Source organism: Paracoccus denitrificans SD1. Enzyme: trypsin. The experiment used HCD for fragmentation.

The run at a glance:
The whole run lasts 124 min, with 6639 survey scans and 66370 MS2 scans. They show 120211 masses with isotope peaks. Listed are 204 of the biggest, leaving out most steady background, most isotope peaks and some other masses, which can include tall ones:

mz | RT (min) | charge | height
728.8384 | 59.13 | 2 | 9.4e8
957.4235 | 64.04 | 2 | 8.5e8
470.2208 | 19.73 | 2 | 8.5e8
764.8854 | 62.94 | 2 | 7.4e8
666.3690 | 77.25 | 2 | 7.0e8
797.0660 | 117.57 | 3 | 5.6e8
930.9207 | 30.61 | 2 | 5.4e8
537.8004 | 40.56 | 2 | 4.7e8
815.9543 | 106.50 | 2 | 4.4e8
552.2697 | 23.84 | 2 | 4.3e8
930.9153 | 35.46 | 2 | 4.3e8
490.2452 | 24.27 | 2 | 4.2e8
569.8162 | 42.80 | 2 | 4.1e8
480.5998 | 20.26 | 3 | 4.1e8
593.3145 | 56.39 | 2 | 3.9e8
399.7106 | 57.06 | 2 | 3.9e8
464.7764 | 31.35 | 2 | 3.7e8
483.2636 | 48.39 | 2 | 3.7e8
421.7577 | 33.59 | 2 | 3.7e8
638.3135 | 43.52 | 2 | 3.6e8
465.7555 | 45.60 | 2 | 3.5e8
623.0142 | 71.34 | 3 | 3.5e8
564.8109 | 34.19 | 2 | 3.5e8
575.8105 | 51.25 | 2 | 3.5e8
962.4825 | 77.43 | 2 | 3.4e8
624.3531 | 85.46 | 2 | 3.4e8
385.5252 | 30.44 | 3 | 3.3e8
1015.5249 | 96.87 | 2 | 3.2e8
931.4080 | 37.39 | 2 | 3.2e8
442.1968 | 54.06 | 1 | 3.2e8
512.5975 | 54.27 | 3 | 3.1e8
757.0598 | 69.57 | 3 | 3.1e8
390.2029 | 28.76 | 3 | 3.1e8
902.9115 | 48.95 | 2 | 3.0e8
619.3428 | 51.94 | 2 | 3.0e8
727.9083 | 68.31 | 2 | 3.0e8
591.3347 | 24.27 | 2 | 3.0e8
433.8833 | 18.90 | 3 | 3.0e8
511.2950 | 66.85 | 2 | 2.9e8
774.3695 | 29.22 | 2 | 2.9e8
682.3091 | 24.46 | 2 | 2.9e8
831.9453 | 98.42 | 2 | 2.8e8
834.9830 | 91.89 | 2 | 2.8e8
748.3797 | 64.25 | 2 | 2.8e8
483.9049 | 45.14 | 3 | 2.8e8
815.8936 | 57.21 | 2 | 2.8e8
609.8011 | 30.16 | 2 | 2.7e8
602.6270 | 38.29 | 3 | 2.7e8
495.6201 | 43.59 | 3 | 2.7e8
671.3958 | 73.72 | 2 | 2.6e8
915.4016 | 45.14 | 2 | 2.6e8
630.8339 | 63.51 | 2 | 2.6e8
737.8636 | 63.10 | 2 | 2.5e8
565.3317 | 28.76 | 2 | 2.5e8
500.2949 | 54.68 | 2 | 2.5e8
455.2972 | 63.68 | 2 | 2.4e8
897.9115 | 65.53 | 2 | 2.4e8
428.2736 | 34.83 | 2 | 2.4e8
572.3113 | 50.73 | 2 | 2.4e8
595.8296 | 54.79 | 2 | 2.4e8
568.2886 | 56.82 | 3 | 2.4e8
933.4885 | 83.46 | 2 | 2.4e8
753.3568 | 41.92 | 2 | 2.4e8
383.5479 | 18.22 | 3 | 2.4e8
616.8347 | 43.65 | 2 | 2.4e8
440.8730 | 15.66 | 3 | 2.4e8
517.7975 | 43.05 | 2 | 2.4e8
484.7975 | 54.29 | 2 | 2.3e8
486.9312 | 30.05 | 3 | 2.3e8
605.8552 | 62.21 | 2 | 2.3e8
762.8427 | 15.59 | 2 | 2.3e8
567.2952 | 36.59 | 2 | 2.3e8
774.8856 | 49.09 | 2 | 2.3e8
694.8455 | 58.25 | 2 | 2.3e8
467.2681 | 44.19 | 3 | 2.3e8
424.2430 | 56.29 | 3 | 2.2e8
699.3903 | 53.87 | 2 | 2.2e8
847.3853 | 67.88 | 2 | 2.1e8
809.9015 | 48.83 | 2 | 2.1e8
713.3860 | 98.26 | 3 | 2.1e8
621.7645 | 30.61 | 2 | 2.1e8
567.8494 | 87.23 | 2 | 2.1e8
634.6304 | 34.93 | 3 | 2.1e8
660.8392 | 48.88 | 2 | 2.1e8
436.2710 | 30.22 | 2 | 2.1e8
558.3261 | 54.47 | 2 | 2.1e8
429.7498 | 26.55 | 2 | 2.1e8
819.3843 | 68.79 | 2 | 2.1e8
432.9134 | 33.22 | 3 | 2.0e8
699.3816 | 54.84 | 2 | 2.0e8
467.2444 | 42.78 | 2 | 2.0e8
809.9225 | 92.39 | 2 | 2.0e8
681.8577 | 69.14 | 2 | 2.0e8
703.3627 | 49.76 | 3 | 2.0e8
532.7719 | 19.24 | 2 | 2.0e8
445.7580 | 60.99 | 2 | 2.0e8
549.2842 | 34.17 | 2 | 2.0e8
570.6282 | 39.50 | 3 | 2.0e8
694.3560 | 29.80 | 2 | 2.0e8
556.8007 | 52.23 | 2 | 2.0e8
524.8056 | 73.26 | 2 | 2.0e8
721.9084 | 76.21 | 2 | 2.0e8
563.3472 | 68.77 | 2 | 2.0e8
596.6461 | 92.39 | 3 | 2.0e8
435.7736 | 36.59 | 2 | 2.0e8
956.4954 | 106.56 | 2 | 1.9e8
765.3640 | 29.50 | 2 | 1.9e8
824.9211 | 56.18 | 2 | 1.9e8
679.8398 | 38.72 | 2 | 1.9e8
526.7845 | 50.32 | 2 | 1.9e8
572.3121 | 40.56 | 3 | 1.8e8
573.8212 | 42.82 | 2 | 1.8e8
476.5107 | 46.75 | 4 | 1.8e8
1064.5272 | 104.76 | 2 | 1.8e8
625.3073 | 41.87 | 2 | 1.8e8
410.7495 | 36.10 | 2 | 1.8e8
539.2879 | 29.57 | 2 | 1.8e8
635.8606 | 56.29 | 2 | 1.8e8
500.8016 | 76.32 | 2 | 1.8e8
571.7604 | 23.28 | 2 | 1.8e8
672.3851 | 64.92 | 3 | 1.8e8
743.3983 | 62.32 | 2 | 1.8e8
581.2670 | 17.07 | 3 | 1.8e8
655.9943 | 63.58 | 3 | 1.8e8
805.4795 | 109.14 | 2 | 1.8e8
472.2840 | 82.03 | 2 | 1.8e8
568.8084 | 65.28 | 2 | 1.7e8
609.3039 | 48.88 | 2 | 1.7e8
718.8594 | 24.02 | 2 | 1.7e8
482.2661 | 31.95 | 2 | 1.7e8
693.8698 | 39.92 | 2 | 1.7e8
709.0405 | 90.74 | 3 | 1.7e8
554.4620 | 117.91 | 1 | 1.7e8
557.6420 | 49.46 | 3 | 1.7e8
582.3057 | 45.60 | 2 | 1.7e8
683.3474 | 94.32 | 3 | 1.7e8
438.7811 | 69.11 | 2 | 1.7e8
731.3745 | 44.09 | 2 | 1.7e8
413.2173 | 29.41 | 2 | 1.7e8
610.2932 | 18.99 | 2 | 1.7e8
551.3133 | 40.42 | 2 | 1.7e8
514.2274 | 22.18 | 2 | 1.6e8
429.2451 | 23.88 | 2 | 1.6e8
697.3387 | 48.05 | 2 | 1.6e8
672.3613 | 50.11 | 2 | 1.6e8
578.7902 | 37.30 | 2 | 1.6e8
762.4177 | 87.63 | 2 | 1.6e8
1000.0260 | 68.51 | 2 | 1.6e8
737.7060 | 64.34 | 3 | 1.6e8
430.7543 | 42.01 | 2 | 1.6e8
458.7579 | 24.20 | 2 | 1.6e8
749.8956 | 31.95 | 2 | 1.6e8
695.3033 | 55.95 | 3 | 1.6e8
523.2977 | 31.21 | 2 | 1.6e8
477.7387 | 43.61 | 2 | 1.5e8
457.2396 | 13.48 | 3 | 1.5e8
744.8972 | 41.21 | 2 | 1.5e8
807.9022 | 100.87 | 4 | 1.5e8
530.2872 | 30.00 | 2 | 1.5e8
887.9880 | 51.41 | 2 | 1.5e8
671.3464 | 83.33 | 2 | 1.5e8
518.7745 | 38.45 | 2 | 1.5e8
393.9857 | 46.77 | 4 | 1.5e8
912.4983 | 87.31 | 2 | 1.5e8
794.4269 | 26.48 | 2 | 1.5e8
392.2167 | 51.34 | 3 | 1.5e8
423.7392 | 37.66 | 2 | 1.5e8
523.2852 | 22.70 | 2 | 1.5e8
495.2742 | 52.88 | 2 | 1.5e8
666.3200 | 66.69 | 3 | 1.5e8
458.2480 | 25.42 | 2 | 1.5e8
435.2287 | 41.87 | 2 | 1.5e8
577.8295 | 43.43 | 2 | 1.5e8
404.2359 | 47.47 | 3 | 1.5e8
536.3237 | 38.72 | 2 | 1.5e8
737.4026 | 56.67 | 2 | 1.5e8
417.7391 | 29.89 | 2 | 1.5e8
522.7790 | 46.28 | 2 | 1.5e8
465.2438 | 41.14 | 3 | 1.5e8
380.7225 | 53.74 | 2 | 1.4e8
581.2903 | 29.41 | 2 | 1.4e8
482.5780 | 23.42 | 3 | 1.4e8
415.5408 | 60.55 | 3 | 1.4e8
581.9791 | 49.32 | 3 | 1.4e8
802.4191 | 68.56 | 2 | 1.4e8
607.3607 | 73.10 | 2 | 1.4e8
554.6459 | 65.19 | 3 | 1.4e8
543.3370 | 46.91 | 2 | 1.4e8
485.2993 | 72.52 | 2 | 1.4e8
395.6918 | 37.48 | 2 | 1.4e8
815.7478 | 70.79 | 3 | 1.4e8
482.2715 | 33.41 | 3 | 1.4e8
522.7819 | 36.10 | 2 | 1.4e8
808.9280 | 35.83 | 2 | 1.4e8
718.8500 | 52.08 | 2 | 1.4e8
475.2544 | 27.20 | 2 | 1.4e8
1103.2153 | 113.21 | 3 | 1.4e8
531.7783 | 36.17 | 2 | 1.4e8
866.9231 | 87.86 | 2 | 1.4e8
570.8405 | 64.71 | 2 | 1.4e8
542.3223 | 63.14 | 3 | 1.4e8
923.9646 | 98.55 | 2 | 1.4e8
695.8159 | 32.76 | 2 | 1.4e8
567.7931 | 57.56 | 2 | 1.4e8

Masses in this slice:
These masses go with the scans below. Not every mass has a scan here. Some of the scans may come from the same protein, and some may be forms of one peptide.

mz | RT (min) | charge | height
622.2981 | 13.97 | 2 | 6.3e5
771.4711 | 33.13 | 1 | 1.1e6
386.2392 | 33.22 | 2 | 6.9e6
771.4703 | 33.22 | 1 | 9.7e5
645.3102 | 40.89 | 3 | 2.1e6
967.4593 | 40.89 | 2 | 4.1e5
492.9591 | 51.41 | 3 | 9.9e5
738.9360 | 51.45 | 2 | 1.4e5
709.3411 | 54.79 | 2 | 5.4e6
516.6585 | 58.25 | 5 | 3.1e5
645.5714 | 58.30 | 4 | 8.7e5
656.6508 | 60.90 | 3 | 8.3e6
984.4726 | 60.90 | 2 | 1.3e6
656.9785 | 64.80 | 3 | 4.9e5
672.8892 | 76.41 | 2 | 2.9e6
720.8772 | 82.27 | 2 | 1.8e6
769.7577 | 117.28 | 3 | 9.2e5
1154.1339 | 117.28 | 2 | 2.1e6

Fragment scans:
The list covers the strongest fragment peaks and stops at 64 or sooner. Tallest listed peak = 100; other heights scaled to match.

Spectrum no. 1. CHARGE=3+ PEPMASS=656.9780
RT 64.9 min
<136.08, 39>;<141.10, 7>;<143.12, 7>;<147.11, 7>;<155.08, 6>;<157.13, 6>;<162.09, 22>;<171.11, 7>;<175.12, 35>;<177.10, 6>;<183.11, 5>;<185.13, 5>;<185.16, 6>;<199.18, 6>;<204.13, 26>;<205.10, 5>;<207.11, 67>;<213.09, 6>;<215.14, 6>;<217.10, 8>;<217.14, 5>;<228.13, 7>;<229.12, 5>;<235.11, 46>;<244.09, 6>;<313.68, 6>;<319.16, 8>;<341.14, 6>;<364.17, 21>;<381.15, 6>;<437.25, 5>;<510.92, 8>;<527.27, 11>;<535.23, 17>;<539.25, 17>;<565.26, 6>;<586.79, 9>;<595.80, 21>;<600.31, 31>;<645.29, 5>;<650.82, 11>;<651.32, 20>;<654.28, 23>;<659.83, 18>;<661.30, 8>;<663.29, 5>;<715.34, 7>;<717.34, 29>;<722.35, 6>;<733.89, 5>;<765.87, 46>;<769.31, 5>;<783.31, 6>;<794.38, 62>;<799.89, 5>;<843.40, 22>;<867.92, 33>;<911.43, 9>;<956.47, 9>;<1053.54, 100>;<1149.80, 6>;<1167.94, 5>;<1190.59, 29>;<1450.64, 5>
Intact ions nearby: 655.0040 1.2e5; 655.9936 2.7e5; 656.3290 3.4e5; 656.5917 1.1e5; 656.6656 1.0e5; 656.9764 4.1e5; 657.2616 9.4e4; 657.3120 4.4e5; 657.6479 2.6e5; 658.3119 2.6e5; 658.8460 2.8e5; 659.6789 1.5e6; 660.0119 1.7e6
Best match: FSFGPN(+0.98)QHPIQDYYVR (prob. 0.99)
Fragment ions: 136.08: imm. Y, 155.08: int. GP, 175.12: y1, 177.10: int. FG-CO, 205.10: int. FG, 207.11: a2, 213.09: int. PN(+0.98), 217.10: b2-H2O, 235.11: b2, 244.09: int. N(+0.98)Q, 341.14: int. PN(+0.98)Q, 364.17: b3-H2O, 437.25: y3, 527.27: y8²⁺, 586.79: y9-H2O²⁺, 595.80: y9²⁺, 600.31: y4, 650.82: y10-H2O²⁺, 651.32: y10-NH3²⁺, 659.83: y10²⁺, 715.34: y5, 717.34: y11²⁺, 765.87: y12²⁺, 794.38: y13²⁺, 843.40: y6, 867.92: y14²⁺, 911.43: y15²⁺, 956.47: y7, 1053.54: y8, 1190.59: y9

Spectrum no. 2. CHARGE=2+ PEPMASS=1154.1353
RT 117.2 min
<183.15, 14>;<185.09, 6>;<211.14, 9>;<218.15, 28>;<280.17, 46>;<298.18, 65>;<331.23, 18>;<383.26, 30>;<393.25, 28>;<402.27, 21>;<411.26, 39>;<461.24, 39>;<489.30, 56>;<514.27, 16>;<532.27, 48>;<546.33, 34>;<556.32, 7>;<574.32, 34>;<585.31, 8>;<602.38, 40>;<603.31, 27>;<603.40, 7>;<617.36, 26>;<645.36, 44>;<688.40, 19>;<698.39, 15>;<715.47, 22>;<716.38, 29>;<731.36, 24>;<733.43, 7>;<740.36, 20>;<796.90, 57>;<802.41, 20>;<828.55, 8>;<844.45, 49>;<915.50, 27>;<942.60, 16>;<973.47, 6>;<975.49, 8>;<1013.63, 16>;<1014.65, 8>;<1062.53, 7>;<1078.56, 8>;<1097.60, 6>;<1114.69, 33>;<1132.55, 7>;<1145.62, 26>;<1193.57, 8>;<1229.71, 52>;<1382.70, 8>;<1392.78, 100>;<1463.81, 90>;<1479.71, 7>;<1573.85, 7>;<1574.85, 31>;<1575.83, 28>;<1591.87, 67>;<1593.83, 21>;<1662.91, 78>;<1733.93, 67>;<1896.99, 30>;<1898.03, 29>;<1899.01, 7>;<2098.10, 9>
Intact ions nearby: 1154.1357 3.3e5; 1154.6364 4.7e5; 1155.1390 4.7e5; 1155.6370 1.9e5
Best match: LPSLYAAQAYDTANLLLSAIAK (prob. 0.99)
Fragment ions: 183.15: a2, 185.09: int. PS, 211.14: b2, 218.15: y2, 280.17: b3-H2O, 298.18: b3, 331.23: y3, 383.26: a4, 393.25: b4-H2O, 402.27: y4, 411.26: b4, 461.24: int. PSLY, 489.30: y5, 532.27: int. PSLYA, 546.33: a5, 556.32: b5-H2O, 574.32: b5, 602.38: y6, 603.31: int. PSLYAA, 617.36: a6, 645.36: b6, 698.39: b7-H2O, 715.47: y7, 828.55: y8, 844.45: b8, 915.50: b9, 942.60: y9, 1013.63: y10, 1078.56: b10, 1097.60: y21²⁺, 1114.69: y11, 1145.62: precursor-NH3²⁺, 1193.57: b11, 1229.71: y12, 1392.78: y13, 1463.81: y14, 1479.71: b14, 1573.85: y15-H2O, 1574.85: y15-NH3, 1591.87: y15, 1662.91: y16, 1733.93: y17, 1896.99: y18

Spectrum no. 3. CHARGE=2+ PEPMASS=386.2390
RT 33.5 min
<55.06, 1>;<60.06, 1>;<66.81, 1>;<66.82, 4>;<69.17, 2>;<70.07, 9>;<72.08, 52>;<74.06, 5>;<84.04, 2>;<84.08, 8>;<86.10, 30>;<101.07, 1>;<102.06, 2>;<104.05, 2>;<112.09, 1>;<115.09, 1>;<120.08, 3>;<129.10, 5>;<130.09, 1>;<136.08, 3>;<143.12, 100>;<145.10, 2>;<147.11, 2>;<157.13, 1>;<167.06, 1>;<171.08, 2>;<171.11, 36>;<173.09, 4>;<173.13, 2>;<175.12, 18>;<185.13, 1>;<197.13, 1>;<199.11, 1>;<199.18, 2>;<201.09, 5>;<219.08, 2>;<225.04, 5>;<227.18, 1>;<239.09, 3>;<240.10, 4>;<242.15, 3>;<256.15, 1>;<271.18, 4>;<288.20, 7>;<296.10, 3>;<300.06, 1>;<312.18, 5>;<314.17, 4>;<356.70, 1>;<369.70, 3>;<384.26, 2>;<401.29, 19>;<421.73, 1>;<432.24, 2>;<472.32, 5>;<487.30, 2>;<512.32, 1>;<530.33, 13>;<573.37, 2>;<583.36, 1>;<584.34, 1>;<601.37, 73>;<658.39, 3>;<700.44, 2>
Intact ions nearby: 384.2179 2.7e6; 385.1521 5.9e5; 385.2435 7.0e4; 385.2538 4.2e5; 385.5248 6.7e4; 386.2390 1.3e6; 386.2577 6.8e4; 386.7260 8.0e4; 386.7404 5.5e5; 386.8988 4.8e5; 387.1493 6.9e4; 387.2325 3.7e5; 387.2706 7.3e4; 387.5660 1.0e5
Best match: AVAELIR (prob. 0.90)
Fragment ions: 72.08: imm. V, 84.04: imm. E-H2O, 86.10: imm. L/I, 102.06: imm. E, 112.09: imm. R-NH3, 143.12: a2, 171.11: b2, 173.09: int. AE-CO, 175.12: y1, 199.18: int. LI-CO, 201.09: int. AE, 227.18: int. LI, 242.15: b3, 271.18: y2-NH3, 288.20: y2, 314.17: int. AEL, 384.26: y3-NH3, 401.29: y3, 512.32: y4-H2O, 530.33: y4, 583.36: y5-H2O, 584.34: y5-NH3, 601.37: y5, 700.44: y6

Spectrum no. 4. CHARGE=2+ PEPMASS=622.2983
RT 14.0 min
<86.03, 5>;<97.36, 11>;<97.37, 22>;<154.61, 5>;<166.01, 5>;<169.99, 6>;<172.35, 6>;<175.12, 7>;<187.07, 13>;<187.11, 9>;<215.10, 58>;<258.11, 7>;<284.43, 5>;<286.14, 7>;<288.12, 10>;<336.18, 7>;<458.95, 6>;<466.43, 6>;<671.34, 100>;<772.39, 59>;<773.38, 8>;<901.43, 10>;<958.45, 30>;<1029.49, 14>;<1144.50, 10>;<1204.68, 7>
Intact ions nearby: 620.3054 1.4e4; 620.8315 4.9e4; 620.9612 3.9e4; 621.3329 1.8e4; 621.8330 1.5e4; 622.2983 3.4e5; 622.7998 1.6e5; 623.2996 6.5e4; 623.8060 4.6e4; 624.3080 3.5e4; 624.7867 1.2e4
Best match: VDAGETPEQAAR (prob. 0.99)
Fragment ions: 175.12: y1, 187.07: int. DA, 187.11: a2, 215.10: b2, 258.11: int. EQ, 286.14: b3, 288.12: int. GET, 336.18: y6²⁺, 671.34: y6, 772.39: y7, 901.43: y8, 958.45: y9, 1029.49: y10, 1144.50: y11

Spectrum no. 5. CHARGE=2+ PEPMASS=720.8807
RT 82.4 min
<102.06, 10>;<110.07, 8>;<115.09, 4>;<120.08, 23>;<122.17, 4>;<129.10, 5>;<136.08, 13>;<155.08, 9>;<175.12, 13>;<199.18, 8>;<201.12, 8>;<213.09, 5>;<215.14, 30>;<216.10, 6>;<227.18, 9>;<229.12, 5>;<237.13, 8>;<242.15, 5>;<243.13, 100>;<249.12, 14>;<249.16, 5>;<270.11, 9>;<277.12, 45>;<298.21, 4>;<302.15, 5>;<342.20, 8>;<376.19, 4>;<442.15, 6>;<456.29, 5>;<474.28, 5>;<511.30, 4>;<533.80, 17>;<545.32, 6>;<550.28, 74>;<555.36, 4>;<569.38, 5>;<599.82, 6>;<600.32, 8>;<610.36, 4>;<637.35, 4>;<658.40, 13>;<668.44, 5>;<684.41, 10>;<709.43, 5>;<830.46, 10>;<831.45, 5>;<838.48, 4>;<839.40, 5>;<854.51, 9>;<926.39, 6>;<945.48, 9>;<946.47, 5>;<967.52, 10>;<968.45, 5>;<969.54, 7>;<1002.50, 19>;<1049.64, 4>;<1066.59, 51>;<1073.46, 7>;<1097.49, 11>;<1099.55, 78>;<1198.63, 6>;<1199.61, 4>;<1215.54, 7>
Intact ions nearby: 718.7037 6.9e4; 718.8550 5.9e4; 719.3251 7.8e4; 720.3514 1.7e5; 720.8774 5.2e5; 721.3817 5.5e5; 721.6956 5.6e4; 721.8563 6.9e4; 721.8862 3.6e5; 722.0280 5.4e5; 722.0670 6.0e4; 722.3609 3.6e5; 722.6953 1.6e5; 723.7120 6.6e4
Best match: IEVPGDGDLAWLR (prob. 0.99)
Fragment ions: 102.06: imm. E, 155.08: int. PG, 175.12: y1, 201.12: int. EV-CO, 215.14: a2, 229.12: int. EV, 243.13: b2, 270.11: int. PGD, 342.20: b3, 442.15: int. PGDGD, 474.28: y3, 545.32: y4, 550.28: y10²⁺, 599.82: y11²⁺, 600.32: y11²⁺ M+1, 658.40: y5, 830.46: y7, 945.48: y8, 1002.50: y9, 1099.55: y10, 1198.63: y11
Probably co-isolated: VHGPFVSDEEVEEVVNHLK (3+, m/z 721.70): 237.13: b2, 511.30: y4, 610.36: y5, 637.35: b6, 838.48: y7, 839.40: b8, 967.52: y8, 968.45: b9, 1066.59: y9, 1097.49: b10

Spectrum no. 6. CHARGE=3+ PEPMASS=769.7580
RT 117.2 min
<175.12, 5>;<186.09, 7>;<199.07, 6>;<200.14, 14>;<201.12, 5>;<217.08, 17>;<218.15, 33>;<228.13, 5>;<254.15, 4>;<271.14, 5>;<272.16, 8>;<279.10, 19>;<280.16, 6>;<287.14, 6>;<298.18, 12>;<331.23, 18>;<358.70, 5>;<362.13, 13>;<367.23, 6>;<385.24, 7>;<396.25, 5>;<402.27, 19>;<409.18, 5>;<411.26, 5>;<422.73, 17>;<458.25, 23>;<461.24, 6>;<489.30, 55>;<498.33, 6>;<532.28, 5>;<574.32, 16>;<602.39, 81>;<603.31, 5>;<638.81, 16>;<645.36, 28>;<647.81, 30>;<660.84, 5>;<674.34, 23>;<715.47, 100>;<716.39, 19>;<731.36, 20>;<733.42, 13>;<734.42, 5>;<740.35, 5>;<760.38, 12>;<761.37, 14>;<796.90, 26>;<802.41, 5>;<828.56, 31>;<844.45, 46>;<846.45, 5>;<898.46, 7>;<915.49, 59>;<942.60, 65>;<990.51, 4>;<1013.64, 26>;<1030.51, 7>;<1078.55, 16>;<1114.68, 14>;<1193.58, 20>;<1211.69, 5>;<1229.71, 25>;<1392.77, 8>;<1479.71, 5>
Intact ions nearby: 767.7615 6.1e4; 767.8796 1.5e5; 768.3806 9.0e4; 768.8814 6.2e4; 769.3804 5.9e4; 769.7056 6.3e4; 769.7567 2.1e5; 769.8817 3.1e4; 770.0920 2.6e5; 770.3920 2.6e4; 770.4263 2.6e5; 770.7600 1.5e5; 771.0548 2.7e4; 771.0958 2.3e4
The same neutral mass as scan 2, in a different charge state and at about the same time. Shared peaks include that scan's y6, y7, y8, y9, y10, y11, y12 and y13.
Best match: LPSLYAAQAYDTANLLLSAIAK (prob. 0.90) / PLSLYAAQAYDTANLLLSAIAK (prob. 0.10)
The peaks leave doubt about the order of one residue pair.
Fragment ions (first sequence): 186.09: int. AN, 199.07: int. DT-H2O, 200.14: y2-H2O, 201.12: y2-NH3, 217.08: int. DT, 218.15: y2, 228.13: int. NL, 254.15: int. LSA-H2O, 271.14: int. AAQ, 272.16: int. LSA, 279.10: int. YD, 280.16: b3-H2O, 287.14: int. TAN, 298.18: b3, 331.23: y3, 385.24: y4-NH3, 402.27: y4, 411.26: b4, 461.24: int. PSLY, 489.30: y5, 532.28: int. PSLYA, 574.32: b5, 602.39: y6, 645.36: b6, 715.47: y7, 716.39: b7, 828.56: y8, 844.45: b8, 898.46: b9-NH3, 915.49: b9, 942.60: y9, 1013.64: y10, 1078.55: b10, 1114.68: y11, 1193.58: b11, 1211.69: y12-H2O, 1229.71: y12, 1392.77: y13, 1479.71: b14

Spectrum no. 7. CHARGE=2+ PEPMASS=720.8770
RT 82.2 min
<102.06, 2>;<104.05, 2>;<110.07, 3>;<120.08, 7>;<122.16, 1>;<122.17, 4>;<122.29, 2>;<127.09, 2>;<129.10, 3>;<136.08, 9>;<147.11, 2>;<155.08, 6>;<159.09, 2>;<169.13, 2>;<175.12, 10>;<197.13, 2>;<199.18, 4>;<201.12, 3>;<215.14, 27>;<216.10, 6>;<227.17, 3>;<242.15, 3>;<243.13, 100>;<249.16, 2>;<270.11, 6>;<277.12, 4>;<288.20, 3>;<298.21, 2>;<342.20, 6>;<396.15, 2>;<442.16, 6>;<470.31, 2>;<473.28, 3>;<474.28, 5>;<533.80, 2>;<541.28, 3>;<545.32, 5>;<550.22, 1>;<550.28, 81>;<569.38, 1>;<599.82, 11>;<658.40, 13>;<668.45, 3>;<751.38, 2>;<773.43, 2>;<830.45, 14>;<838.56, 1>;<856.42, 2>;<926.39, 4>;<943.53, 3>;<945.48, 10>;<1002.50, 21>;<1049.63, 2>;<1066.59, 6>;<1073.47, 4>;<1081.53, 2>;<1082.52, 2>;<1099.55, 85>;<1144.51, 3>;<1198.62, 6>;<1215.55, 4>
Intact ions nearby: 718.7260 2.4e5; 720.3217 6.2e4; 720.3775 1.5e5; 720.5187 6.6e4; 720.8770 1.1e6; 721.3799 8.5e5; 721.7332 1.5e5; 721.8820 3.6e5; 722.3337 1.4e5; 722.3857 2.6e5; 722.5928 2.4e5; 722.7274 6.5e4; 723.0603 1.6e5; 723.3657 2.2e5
Same precursor as scan 5 and at about the same time. Recurring here: that scan's y5, y7, y8, y9, y10, y10²⁺, y11 and y11²⁺.
Best match: IEVPGDGDLAWLR (prob. 0.99)
Fragment ions: 102.06: imm. E, 127.09: int. PG-CO, 155.08: int. PG, 159.09: imm. W, 169.13: int. VP-CO, 175.12: y1, 197.13: int. VP, 215.14: a2, 243.13: b2, 270.11: int. PGD, 288.20: y2, 342.20: b3, 442.16: int. PGDGD, 474.28: y3, 541.28: y10-H2O²⁺, 545.32: y4, 550.28: y10²⁺, 599.82: y11²⁺, 658.40: y5, 773.43: y6, 830.45: y7, 945.48: y8, 1002.50: y9, 1082.52: y10-NH3, 1099.55: y10, 1198.62: y11
Probably co-isolated: NFVHMGVAVGTPNGLVVPVVR (3+, m/z 721.40): 470.31: y4, 569.38: y5, 668.45: y6, 838.56: y8, 856.42: b8

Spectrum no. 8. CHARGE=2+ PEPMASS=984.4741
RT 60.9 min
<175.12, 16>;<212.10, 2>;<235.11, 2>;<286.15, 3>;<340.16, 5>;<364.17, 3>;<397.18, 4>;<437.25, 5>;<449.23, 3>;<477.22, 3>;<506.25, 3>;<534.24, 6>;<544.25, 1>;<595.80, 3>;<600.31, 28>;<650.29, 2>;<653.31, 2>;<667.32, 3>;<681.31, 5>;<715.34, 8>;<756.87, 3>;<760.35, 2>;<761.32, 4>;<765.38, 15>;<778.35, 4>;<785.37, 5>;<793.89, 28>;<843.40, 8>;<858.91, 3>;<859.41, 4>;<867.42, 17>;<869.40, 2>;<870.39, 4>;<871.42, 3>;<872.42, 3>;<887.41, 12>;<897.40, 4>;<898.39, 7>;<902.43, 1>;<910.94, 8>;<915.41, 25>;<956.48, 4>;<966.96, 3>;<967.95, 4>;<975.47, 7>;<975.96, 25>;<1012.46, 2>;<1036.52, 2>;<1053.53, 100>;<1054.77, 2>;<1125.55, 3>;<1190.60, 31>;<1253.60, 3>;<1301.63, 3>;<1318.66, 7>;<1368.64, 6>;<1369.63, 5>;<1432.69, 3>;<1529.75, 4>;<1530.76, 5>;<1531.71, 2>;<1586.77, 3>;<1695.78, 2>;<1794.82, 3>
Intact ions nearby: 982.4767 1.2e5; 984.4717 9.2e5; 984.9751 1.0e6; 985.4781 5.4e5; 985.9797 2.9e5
Compared with scan 1, this peptide measures about 0.98 Da lighter. Shared peaks include scan 1's y3, y4, y5, y6, y7, y8, y9 and y9²⁺. Moved by the same mass, divided by the ion's charge: that scan's y12²⁺ to 765.38, y13²⁺ to 793.89, y14²⁺ to 867.42, y15²⁺ to 910.94.
Best match: FSFGPNQHPIQDYYVR (prob. 0.99)
Fragment ions: 175.12: y1, 212.10: int. PN, 235.11: b2, 340.16: int. PNQ, 364.17: b3-H2O, 397.18: int. GPNQ, 437.25: y3, 477.22: int. PNQH, 595.80: y9²⁺, 600.31: y4, 650.29: b6, 715.34: y5, 756.87: y12-NH3²⁺, 760.35: b7-H2O, 761.32: b7-NH3, 765.38: y12²⁺, 778.35: b7, 785.37: y13-NH3²⁺, 793.89: y13²⁺, 843.40: y6, 858.91: y14-NH3²⁺, 859.41: y14-NH3²⁺ M+1, 867.42: y14²⁺, 887.41: a8, 897.40: b15²⁺, 898.39: b8-NH3, 902.43: y15-NH3²⁺, 910.94: y15²⁺, 915.41: b8, 956.48: y7, 975.47: precursor-H2O²⁺, 975.96: precursor-NH3²⁺, 1012.46: b9, 1036.52: y8-NH3, 1053.53: y8, 1125.55: b10, 1190.60: y9, 1253.60: b11, 1301.63: y10-NH3, 1318.66: y10, 1368.64: b12, 1432.69: y11, 1529.75: y12, 1530.76: y12 M+1, 1531.71: b13, 1586.77: y13

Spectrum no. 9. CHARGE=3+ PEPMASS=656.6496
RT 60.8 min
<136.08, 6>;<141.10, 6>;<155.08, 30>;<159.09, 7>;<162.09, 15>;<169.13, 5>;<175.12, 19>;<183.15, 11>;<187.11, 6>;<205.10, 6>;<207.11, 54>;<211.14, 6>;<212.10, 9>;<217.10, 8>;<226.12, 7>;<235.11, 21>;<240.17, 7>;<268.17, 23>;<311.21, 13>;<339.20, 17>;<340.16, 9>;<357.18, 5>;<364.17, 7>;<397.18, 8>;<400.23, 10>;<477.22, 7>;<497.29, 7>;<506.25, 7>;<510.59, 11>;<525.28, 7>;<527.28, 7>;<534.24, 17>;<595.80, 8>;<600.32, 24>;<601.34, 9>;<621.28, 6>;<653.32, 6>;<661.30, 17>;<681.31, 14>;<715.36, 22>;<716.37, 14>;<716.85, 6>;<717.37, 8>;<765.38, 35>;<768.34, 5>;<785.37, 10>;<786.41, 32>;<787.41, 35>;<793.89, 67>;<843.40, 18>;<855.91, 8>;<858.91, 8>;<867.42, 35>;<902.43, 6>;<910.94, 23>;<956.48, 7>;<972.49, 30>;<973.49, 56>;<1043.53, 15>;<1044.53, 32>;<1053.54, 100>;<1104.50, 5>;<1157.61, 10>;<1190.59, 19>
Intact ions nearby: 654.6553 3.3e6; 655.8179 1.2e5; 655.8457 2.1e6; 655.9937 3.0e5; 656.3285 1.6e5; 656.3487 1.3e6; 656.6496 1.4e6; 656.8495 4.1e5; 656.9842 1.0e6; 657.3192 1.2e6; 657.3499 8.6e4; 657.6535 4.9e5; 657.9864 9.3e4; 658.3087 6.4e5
Same neutral mass as scan 8, at another charge and at about the same time. Recurring here: scan 8's y7, y8, y9, y9²⁺, y12²⁺, y13²⁺, y14²⁺ and y15²⁺.
Best match: FSFGPNQHPIQDYYVR (prob. 0.99)
Fragment ions: 136.08: imm. Y, 175.12: y1, 183.15: int. PI-CO, 205.10: int. FG, 207.11: a2, 211.14: int. PI, 212.10: int. PN, 217.10: b2-H2O, 235.11: b2, 340.16: int. PNQ, 364.17: b3-H2O, 397.18: int. GPNQ, 477.22: int. PNQH, 595.80: y9²⁺, 600.32: y4, 716.85: y11²⁺, 765.38: y12²⁺, 785.37: y13-NH3²⁺, 793.89: y13²⁺, 843.40: y6, 858.91: y14-NH3²⁺, 867.42: y14²⁺, 902.43: y15-NH3²⁺, 910.94: y15²⁺, 956.48: y7, 1053.54: y8, 1190.59: y9
Probably co-isolated: GPLAWADTVGPAR (2+, m/z 655.85): 155.08: b2, 268.17: b3, 339.20: b4, 400.23: y4, 525.28: b5, 786.41: y8, 972.49: y9, 1043.53: y10

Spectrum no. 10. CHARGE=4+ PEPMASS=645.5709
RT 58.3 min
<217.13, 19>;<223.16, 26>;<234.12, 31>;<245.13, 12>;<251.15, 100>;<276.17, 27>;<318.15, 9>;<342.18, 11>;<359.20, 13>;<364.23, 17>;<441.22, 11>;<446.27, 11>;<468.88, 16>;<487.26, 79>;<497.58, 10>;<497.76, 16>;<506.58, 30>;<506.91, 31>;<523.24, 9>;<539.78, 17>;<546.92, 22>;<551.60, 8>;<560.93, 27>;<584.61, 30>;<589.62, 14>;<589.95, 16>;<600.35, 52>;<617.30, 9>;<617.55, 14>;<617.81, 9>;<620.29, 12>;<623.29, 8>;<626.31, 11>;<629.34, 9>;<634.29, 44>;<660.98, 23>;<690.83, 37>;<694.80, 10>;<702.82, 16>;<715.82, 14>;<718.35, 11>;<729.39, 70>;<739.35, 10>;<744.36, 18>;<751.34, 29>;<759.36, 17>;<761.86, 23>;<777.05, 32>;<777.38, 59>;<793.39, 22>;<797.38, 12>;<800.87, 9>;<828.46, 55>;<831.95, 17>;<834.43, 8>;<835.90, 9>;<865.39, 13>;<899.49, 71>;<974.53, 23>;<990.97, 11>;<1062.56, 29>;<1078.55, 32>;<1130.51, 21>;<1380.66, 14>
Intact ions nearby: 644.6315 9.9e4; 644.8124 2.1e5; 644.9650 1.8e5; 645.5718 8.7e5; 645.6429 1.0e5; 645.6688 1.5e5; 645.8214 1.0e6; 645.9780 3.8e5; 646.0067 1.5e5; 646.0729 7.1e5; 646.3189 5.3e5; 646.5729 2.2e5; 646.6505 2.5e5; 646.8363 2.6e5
Best match: LHIFRPDN(+0.98)GEAEHYAVEIGAPSR (prob. 0.95)
Fragment ions: 223.16: a2, 251.15: b2, 342.18: y3-NH3, 359.20: y3, 364.23: b3, 487.26: y5, 497.76: b8²⁺, 506.58: b13³⁺, 506.91: b13³⁺ M+1, 560.93: b14³⁺, 584.61: b15³⁺, 600.35: y6, 617.30: b11-H2O²⁺, 626.31: b11²⁺, 690.83: b12²⁺, 729.39: y7, 739.35: y20³⁺, 759.36: b13²⁺, 777.05: y21³⁺, 777.38: y21³⁺ M+1, 793.39: y15²⁺, 828.46: y8, 899.49: y9, 1062.56: y10, 1380.66: b12

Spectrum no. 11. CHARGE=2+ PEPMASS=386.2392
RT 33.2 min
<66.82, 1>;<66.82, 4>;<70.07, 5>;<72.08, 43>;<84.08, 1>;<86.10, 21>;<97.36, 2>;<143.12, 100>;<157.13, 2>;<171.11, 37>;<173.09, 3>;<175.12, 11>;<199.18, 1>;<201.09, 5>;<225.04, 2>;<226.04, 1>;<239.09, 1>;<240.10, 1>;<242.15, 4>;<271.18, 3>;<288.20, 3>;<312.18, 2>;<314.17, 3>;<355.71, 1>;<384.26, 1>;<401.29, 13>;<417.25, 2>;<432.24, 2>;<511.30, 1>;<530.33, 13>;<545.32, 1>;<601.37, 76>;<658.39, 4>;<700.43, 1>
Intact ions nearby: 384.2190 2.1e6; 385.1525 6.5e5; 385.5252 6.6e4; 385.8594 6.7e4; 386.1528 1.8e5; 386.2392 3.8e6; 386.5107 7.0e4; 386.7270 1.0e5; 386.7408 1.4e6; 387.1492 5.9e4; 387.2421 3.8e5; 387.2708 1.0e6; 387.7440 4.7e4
Same precursor as scan 3 and at about the same time. The peaks in common include scan 3's b2, b3, y1, y2, y3, y4, y5 and y6.
Best match: AVAELIR (prob. 0.85) / IGAEILR (prob. 0.05)
Another sequence also explains some of the peaks.
Fragment ions (first sequence): 72.08: imm. V, 86.10: imm. L/I, 143.12: a2, 171.11: b2, 173.09: int. AE-CO, 175.12: y1, 201.09: int. AE, 242.15: b3, 271.18: y2-NH3, 288.20: y2, 314.17: int. AEL, 384.26: y3-NH3, 401.29: y3, 530.33: y4, 601.37: y5, 700.43: y6

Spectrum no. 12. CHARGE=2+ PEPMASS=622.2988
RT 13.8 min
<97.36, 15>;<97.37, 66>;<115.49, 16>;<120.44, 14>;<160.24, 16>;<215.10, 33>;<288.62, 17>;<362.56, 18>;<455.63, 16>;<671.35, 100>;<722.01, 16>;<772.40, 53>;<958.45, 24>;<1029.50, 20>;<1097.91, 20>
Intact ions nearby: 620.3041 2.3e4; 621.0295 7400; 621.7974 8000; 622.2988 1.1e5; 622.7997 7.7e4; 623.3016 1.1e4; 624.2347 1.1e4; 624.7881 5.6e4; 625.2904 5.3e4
The same precursor as scan 4 and at about the same time. Shared peaks include scan 4's b2, y6, y7, y9 and y10.
Best match: VDAGETPEQAAR (prob. 0.90)
Fragment ions: 215.10: b2, 671.35: y6, 772.40: y7, 958.45: y9, 1029.50: y10

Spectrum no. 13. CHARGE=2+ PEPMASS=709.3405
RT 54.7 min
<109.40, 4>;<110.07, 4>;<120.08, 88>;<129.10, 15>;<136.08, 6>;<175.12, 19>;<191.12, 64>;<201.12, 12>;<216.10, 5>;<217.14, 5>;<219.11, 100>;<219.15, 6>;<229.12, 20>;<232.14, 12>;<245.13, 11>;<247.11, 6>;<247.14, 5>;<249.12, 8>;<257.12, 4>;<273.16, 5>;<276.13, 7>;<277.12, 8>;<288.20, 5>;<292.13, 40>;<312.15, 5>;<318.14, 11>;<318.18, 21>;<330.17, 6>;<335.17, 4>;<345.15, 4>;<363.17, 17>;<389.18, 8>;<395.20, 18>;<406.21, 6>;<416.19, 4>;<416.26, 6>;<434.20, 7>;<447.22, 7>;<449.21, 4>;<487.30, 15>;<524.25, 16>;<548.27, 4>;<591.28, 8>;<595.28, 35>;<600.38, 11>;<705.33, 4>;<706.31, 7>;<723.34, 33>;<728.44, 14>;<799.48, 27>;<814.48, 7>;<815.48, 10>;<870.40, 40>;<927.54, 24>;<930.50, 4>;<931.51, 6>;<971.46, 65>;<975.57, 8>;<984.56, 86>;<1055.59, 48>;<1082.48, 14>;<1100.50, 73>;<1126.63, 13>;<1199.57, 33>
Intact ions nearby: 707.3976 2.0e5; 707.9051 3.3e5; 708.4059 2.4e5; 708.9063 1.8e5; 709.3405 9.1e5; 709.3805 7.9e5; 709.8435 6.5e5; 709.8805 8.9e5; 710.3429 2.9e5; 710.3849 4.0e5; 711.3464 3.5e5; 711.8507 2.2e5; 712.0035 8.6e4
Best match: AFVETFQAEYGR (prob. 0.99)
Fragment ions: 120.08: imm. F, 136.08: imm. Y, 175.12: y1, 191.12: a2, 201.12: int. VE-CO, 219.11: b2, 219.15: int. FV-CO, 229.12: int. VE, 232.14: y2, 247.14: int. FV, 249.12: int. TF, 276.13: int. FQ, 312.15: int. VET-H2O, 318.18: b3, 330.17: int. VET, 395.20: y3, 447.22: b4, 524.25: y4, 548.27: b5, 591.28: y10-H2O²⁺, 595.28: y5, 705.33: y6-H2O, 706.31: y6-NH3, 723.34: y6, 971.46: y8, 1082.48: y9-H2O, 1100.50: y9, 1199.57: y10
Probably co-isolated: SGFAAGGAAQIAQLR (2+, m/z 709.38): 288.20: y2, 292.13: b3, 363.17: b4, 416.26: y3, 434.20: b5, 487.30: y4, 600.38: y5, 728.44: y6, 799.48: y7, 927.54: y9, 984.56: y10, 1055.59: y11, 1126.63: y12

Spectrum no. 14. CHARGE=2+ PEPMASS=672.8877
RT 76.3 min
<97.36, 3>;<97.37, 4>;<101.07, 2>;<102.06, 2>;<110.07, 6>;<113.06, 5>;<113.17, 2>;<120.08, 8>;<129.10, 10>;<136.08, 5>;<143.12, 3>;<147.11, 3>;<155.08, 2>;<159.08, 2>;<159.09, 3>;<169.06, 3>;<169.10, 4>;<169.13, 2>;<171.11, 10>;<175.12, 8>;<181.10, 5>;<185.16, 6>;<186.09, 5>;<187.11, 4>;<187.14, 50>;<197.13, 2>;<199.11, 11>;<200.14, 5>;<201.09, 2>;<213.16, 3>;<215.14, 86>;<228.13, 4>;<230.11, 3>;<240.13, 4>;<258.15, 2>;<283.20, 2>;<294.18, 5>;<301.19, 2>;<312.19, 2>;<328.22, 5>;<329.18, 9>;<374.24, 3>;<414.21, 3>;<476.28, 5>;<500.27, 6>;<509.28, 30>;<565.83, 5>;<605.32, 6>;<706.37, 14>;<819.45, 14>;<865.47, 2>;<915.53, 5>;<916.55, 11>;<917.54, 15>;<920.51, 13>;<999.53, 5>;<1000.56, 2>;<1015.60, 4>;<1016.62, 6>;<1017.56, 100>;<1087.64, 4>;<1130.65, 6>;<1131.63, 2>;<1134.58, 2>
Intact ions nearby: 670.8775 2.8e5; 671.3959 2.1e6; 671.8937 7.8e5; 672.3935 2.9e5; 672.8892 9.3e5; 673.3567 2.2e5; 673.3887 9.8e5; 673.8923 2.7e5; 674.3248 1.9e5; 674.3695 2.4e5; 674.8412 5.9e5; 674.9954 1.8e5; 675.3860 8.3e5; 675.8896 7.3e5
Best match: TLIPTLTETLSR (prob. 0.99)
Fragment ions: 102.06: imm. E, 171.11: int. PT-CO, 175.12: y1, 181.10: int. PT-H2O, 187.14: a2, 197.13: b2-H2O, 199.11: int. PT, 215.14: b2, 294.18: int. IPT-H2O, 312.19: int. IPT, 328.22: b3, 476.28: y4, 500.27: y9-H2O²⁺, 509.28: y9²⁺, 565.83: y10²⁺, 605.32: y5, 706.37: y6, 819.45: y7, 920.51: y8, 1017.56: y9, 1130.65: y10

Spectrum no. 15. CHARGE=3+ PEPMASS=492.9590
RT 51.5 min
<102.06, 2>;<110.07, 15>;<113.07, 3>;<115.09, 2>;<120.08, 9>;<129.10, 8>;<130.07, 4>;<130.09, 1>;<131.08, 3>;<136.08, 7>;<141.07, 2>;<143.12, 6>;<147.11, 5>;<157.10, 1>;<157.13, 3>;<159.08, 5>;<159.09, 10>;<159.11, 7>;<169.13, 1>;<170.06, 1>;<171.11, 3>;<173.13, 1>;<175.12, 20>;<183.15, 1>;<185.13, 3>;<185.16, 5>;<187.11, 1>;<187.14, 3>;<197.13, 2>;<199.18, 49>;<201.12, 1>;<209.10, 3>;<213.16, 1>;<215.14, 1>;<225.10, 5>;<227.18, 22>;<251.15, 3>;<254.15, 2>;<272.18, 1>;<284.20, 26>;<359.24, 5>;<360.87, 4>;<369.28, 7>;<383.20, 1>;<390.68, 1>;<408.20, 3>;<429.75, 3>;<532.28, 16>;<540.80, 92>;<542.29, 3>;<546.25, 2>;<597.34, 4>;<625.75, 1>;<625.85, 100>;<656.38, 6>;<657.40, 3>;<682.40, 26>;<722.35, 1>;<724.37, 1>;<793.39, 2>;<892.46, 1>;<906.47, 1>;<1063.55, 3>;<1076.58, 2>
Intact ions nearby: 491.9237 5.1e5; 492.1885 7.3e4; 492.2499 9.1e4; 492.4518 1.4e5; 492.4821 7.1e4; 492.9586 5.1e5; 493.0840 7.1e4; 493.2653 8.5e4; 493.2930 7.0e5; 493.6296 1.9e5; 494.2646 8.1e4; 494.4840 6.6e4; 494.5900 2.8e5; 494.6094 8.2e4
Best match: LLGLPGNRPAEAIR (prob. 0.99)
Fragment ions: 102.06: imm. E, 143.12: int. LG-CO, 157.13: int. AI-CO, 171.11: int. LG, 175.12: y1, 185.13: int. AI, 199.18: a2, 227.18: b2, 284.20: b3, 359.24: y3, 532.28: y10-NH3²⁺, 540.80: y10²⁺, 597.34: y11²⁺, 625.85: y12²⁺, 656.38: y6, 682.40: y13²⁺

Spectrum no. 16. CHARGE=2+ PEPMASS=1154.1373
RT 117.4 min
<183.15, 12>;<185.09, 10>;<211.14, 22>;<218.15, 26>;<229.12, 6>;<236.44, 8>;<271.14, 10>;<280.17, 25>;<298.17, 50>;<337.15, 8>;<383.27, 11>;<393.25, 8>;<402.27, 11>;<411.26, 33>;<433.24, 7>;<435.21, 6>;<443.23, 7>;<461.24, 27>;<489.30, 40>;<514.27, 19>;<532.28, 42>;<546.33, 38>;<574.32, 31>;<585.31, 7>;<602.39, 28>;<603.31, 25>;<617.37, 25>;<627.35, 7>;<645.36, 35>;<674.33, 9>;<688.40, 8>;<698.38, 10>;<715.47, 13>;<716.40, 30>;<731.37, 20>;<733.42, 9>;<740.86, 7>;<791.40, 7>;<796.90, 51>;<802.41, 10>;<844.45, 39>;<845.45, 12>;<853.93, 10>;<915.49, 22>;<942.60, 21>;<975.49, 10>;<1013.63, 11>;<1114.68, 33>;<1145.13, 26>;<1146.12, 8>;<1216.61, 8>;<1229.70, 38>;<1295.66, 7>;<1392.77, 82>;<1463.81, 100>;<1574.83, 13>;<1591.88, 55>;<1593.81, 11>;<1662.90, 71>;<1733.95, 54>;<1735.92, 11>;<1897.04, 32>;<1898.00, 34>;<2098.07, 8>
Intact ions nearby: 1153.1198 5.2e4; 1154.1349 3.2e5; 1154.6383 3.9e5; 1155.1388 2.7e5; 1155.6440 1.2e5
The same precursor as scan 2 and at about the same time. The peaks in common include that scan's y10, y11, y12, y13, y14, y15, y16 and y17.
Best match: LPSLYAAQAYDTANLLLSAIAK (prob. 0.99)
Fragment ions: 183.15: a2, 185.09: int. PS, 211.14: b2, 218.15: y2, 271.14: int. AAQ, 280.17: b3-H2O, 298.17: b3, 383.27: a4, 393.25: b4-H2O, 402.27: y4, 411.26: b4, 461.24: int. PSLY, 489.30: y5, 532.28: int. PSLYA, 546.33: a5, 574.32: b5, 602.39: y6, 603.31: int. PSLYAA, 617.37: a6, 627.35: b6-H2O, 645.36: b6, 688.40: a7, 698.38: b7-H2O, 715.47: y7, 716.40: b7, 844.45: b8, 915.49: b9, 942.60: y9, 1013.63: y10, 1114.68: y11, 1145.13: precursor-H2O²⁺, 1229.70: y12, 1392.77: y13, 1463.81: y14, 1574.83: y15-NH3, 1591.88: y15, 1662.90: y16, 1733.95: y17

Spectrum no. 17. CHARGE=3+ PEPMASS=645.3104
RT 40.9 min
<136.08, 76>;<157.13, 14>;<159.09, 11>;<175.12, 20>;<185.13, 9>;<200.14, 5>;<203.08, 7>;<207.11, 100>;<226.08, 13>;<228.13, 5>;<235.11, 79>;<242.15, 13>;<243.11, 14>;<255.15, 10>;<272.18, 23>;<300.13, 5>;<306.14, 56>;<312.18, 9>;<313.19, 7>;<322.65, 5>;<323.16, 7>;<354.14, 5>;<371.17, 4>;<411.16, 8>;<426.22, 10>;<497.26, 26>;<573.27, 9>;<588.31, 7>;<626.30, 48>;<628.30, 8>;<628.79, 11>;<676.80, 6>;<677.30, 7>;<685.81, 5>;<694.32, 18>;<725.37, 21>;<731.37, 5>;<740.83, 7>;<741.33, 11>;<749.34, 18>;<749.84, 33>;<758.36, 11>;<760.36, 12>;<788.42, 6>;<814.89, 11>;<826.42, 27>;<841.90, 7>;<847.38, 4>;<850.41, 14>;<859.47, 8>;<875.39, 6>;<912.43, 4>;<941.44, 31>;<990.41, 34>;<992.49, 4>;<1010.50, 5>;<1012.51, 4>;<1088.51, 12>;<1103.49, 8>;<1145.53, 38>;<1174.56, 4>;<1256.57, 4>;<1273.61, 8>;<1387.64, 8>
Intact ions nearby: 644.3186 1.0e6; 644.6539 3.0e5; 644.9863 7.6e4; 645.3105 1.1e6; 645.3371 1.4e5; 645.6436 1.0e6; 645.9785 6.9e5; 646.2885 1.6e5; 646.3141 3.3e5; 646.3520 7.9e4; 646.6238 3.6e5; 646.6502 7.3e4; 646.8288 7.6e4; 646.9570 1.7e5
Best match: AYALQNQGFDTVEANHR (prob. 0.99)
Fragment ions: 136.08: imm. Y, 157.13: int. AL-CO, 175.12: y1, 185.13: int. AL, 207.11: a2, 235.11: b2, 242.15: int. LQ, 243.11: int. QN, 300.13: int. NQG, 306.14: b3, 312.18: y2, 313.19: int. ALQ, 371.17: int. QNQ, 426.22: y3, 497.26: y4, 573.27: y10²⁺, 626.30: y5, 628.30: y11-H2O²⁺, 628.79: y11-NH3²⁺, 685.81: y12-NH3²⁺, 694.32: y12²⁺, 725.37: y6, 749.34: y13-H2O²⁺, 749.84: y13-NH3²⁺, 758.36: y13²⁺, 814.89: y14²⁺, 826.42: y7, 841.90: y15-NH3²⁺, 850.41: y15²⁺, 941.44: y8, 1088.51: y9, 1145.53: y10, 1256.57: y11-NH3, 1273.61: y11, 1387.64: y12

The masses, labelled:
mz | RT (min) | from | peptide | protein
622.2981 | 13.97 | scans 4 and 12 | VDAGETPEQAAR | ADP-ribose pyrophosphatase (A1B8T2)
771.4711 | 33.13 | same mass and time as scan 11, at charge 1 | AVAELIR | -
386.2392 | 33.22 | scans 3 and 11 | AVAELIR | -
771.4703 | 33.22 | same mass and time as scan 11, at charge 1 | AVAELIR | -
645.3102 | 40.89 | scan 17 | AYALQNQGFDTVEANHR | ribA
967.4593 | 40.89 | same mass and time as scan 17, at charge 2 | AYALQNQGFDTVEANHR | ribA
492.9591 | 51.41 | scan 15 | LLGLPGNRPAEAIR | ADP-ribose pyrophosphatase (A1B8T2)
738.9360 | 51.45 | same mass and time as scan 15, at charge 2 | LLGLPGNRPAEAIR | ADP-ribose pyrophosphatase (A1B8T2)
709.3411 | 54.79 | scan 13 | AFVETFQAEYGR | Amino acid/amide ABC transporter substrate-binding protein, HAAT family (A1BCB1)
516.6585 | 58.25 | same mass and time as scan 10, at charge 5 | LHIFRPDN(+0.98)GEAEHYAVEIGAPSR | ribA
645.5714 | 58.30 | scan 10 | LHIFRPDN(+0.98)GEAEHYAVEIGAPSR | ribA
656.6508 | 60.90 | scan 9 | FSFGPNQHPIQDYYVR | Amino acid/amide ABC transporter substrate-binding protein, HAAT family (A1BCB1)
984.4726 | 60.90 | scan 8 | FSFGPNQHPIQDYYVR | Amino acid/amide ABC transporter substrate-binding protein, HAAT family (A1BCB1)
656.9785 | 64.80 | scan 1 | FSFGPN(+0.98)QHPIQDYYVR | Amino acid/amide ABC transporter substrate-binding protein, HAAT family (A1BCB1)
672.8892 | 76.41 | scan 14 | TLIPTLTETLSR | ribA
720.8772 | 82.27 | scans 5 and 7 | IEVPGDGDLAWLR | ribA
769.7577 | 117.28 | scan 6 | LPSLYAAQAYDTANLLLSAIAK | Amino acid/amide ABC transporter substrate-binding protein, HAAT family (A1BCB1)
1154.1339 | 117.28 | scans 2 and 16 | LPSLYAAQAYDTANLLLSAIAK | Amino acid/amide ABC transporter substrate-binding protein, HAAT family (A1BCB1)

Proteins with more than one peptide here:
- Scans 1, 2, 6, 8, 9, 13 and 16: 3 peptides of Amino acid/amide ABC transporter substrate-binding protein, HAAT family (Pden_5095, A1BCB1). These scans cover residues 277-310 and 335-350 of its 381 residues.
- Scans 4, 12 and 15: 2 peptides of ADP-ribose pyrophosphatase (Pden_3860, A1B8T2). These scans cover residues 109-122 and 240-251 of its 368 residues.
- Scans 5, 7, 10, 14 and 17: 4 peptides of GTP cyclohydrolase-2 (ribA, A1B4M1). These scans cover residues 2-13, 75-87, 179-201 and 263-279 of its 353 residues.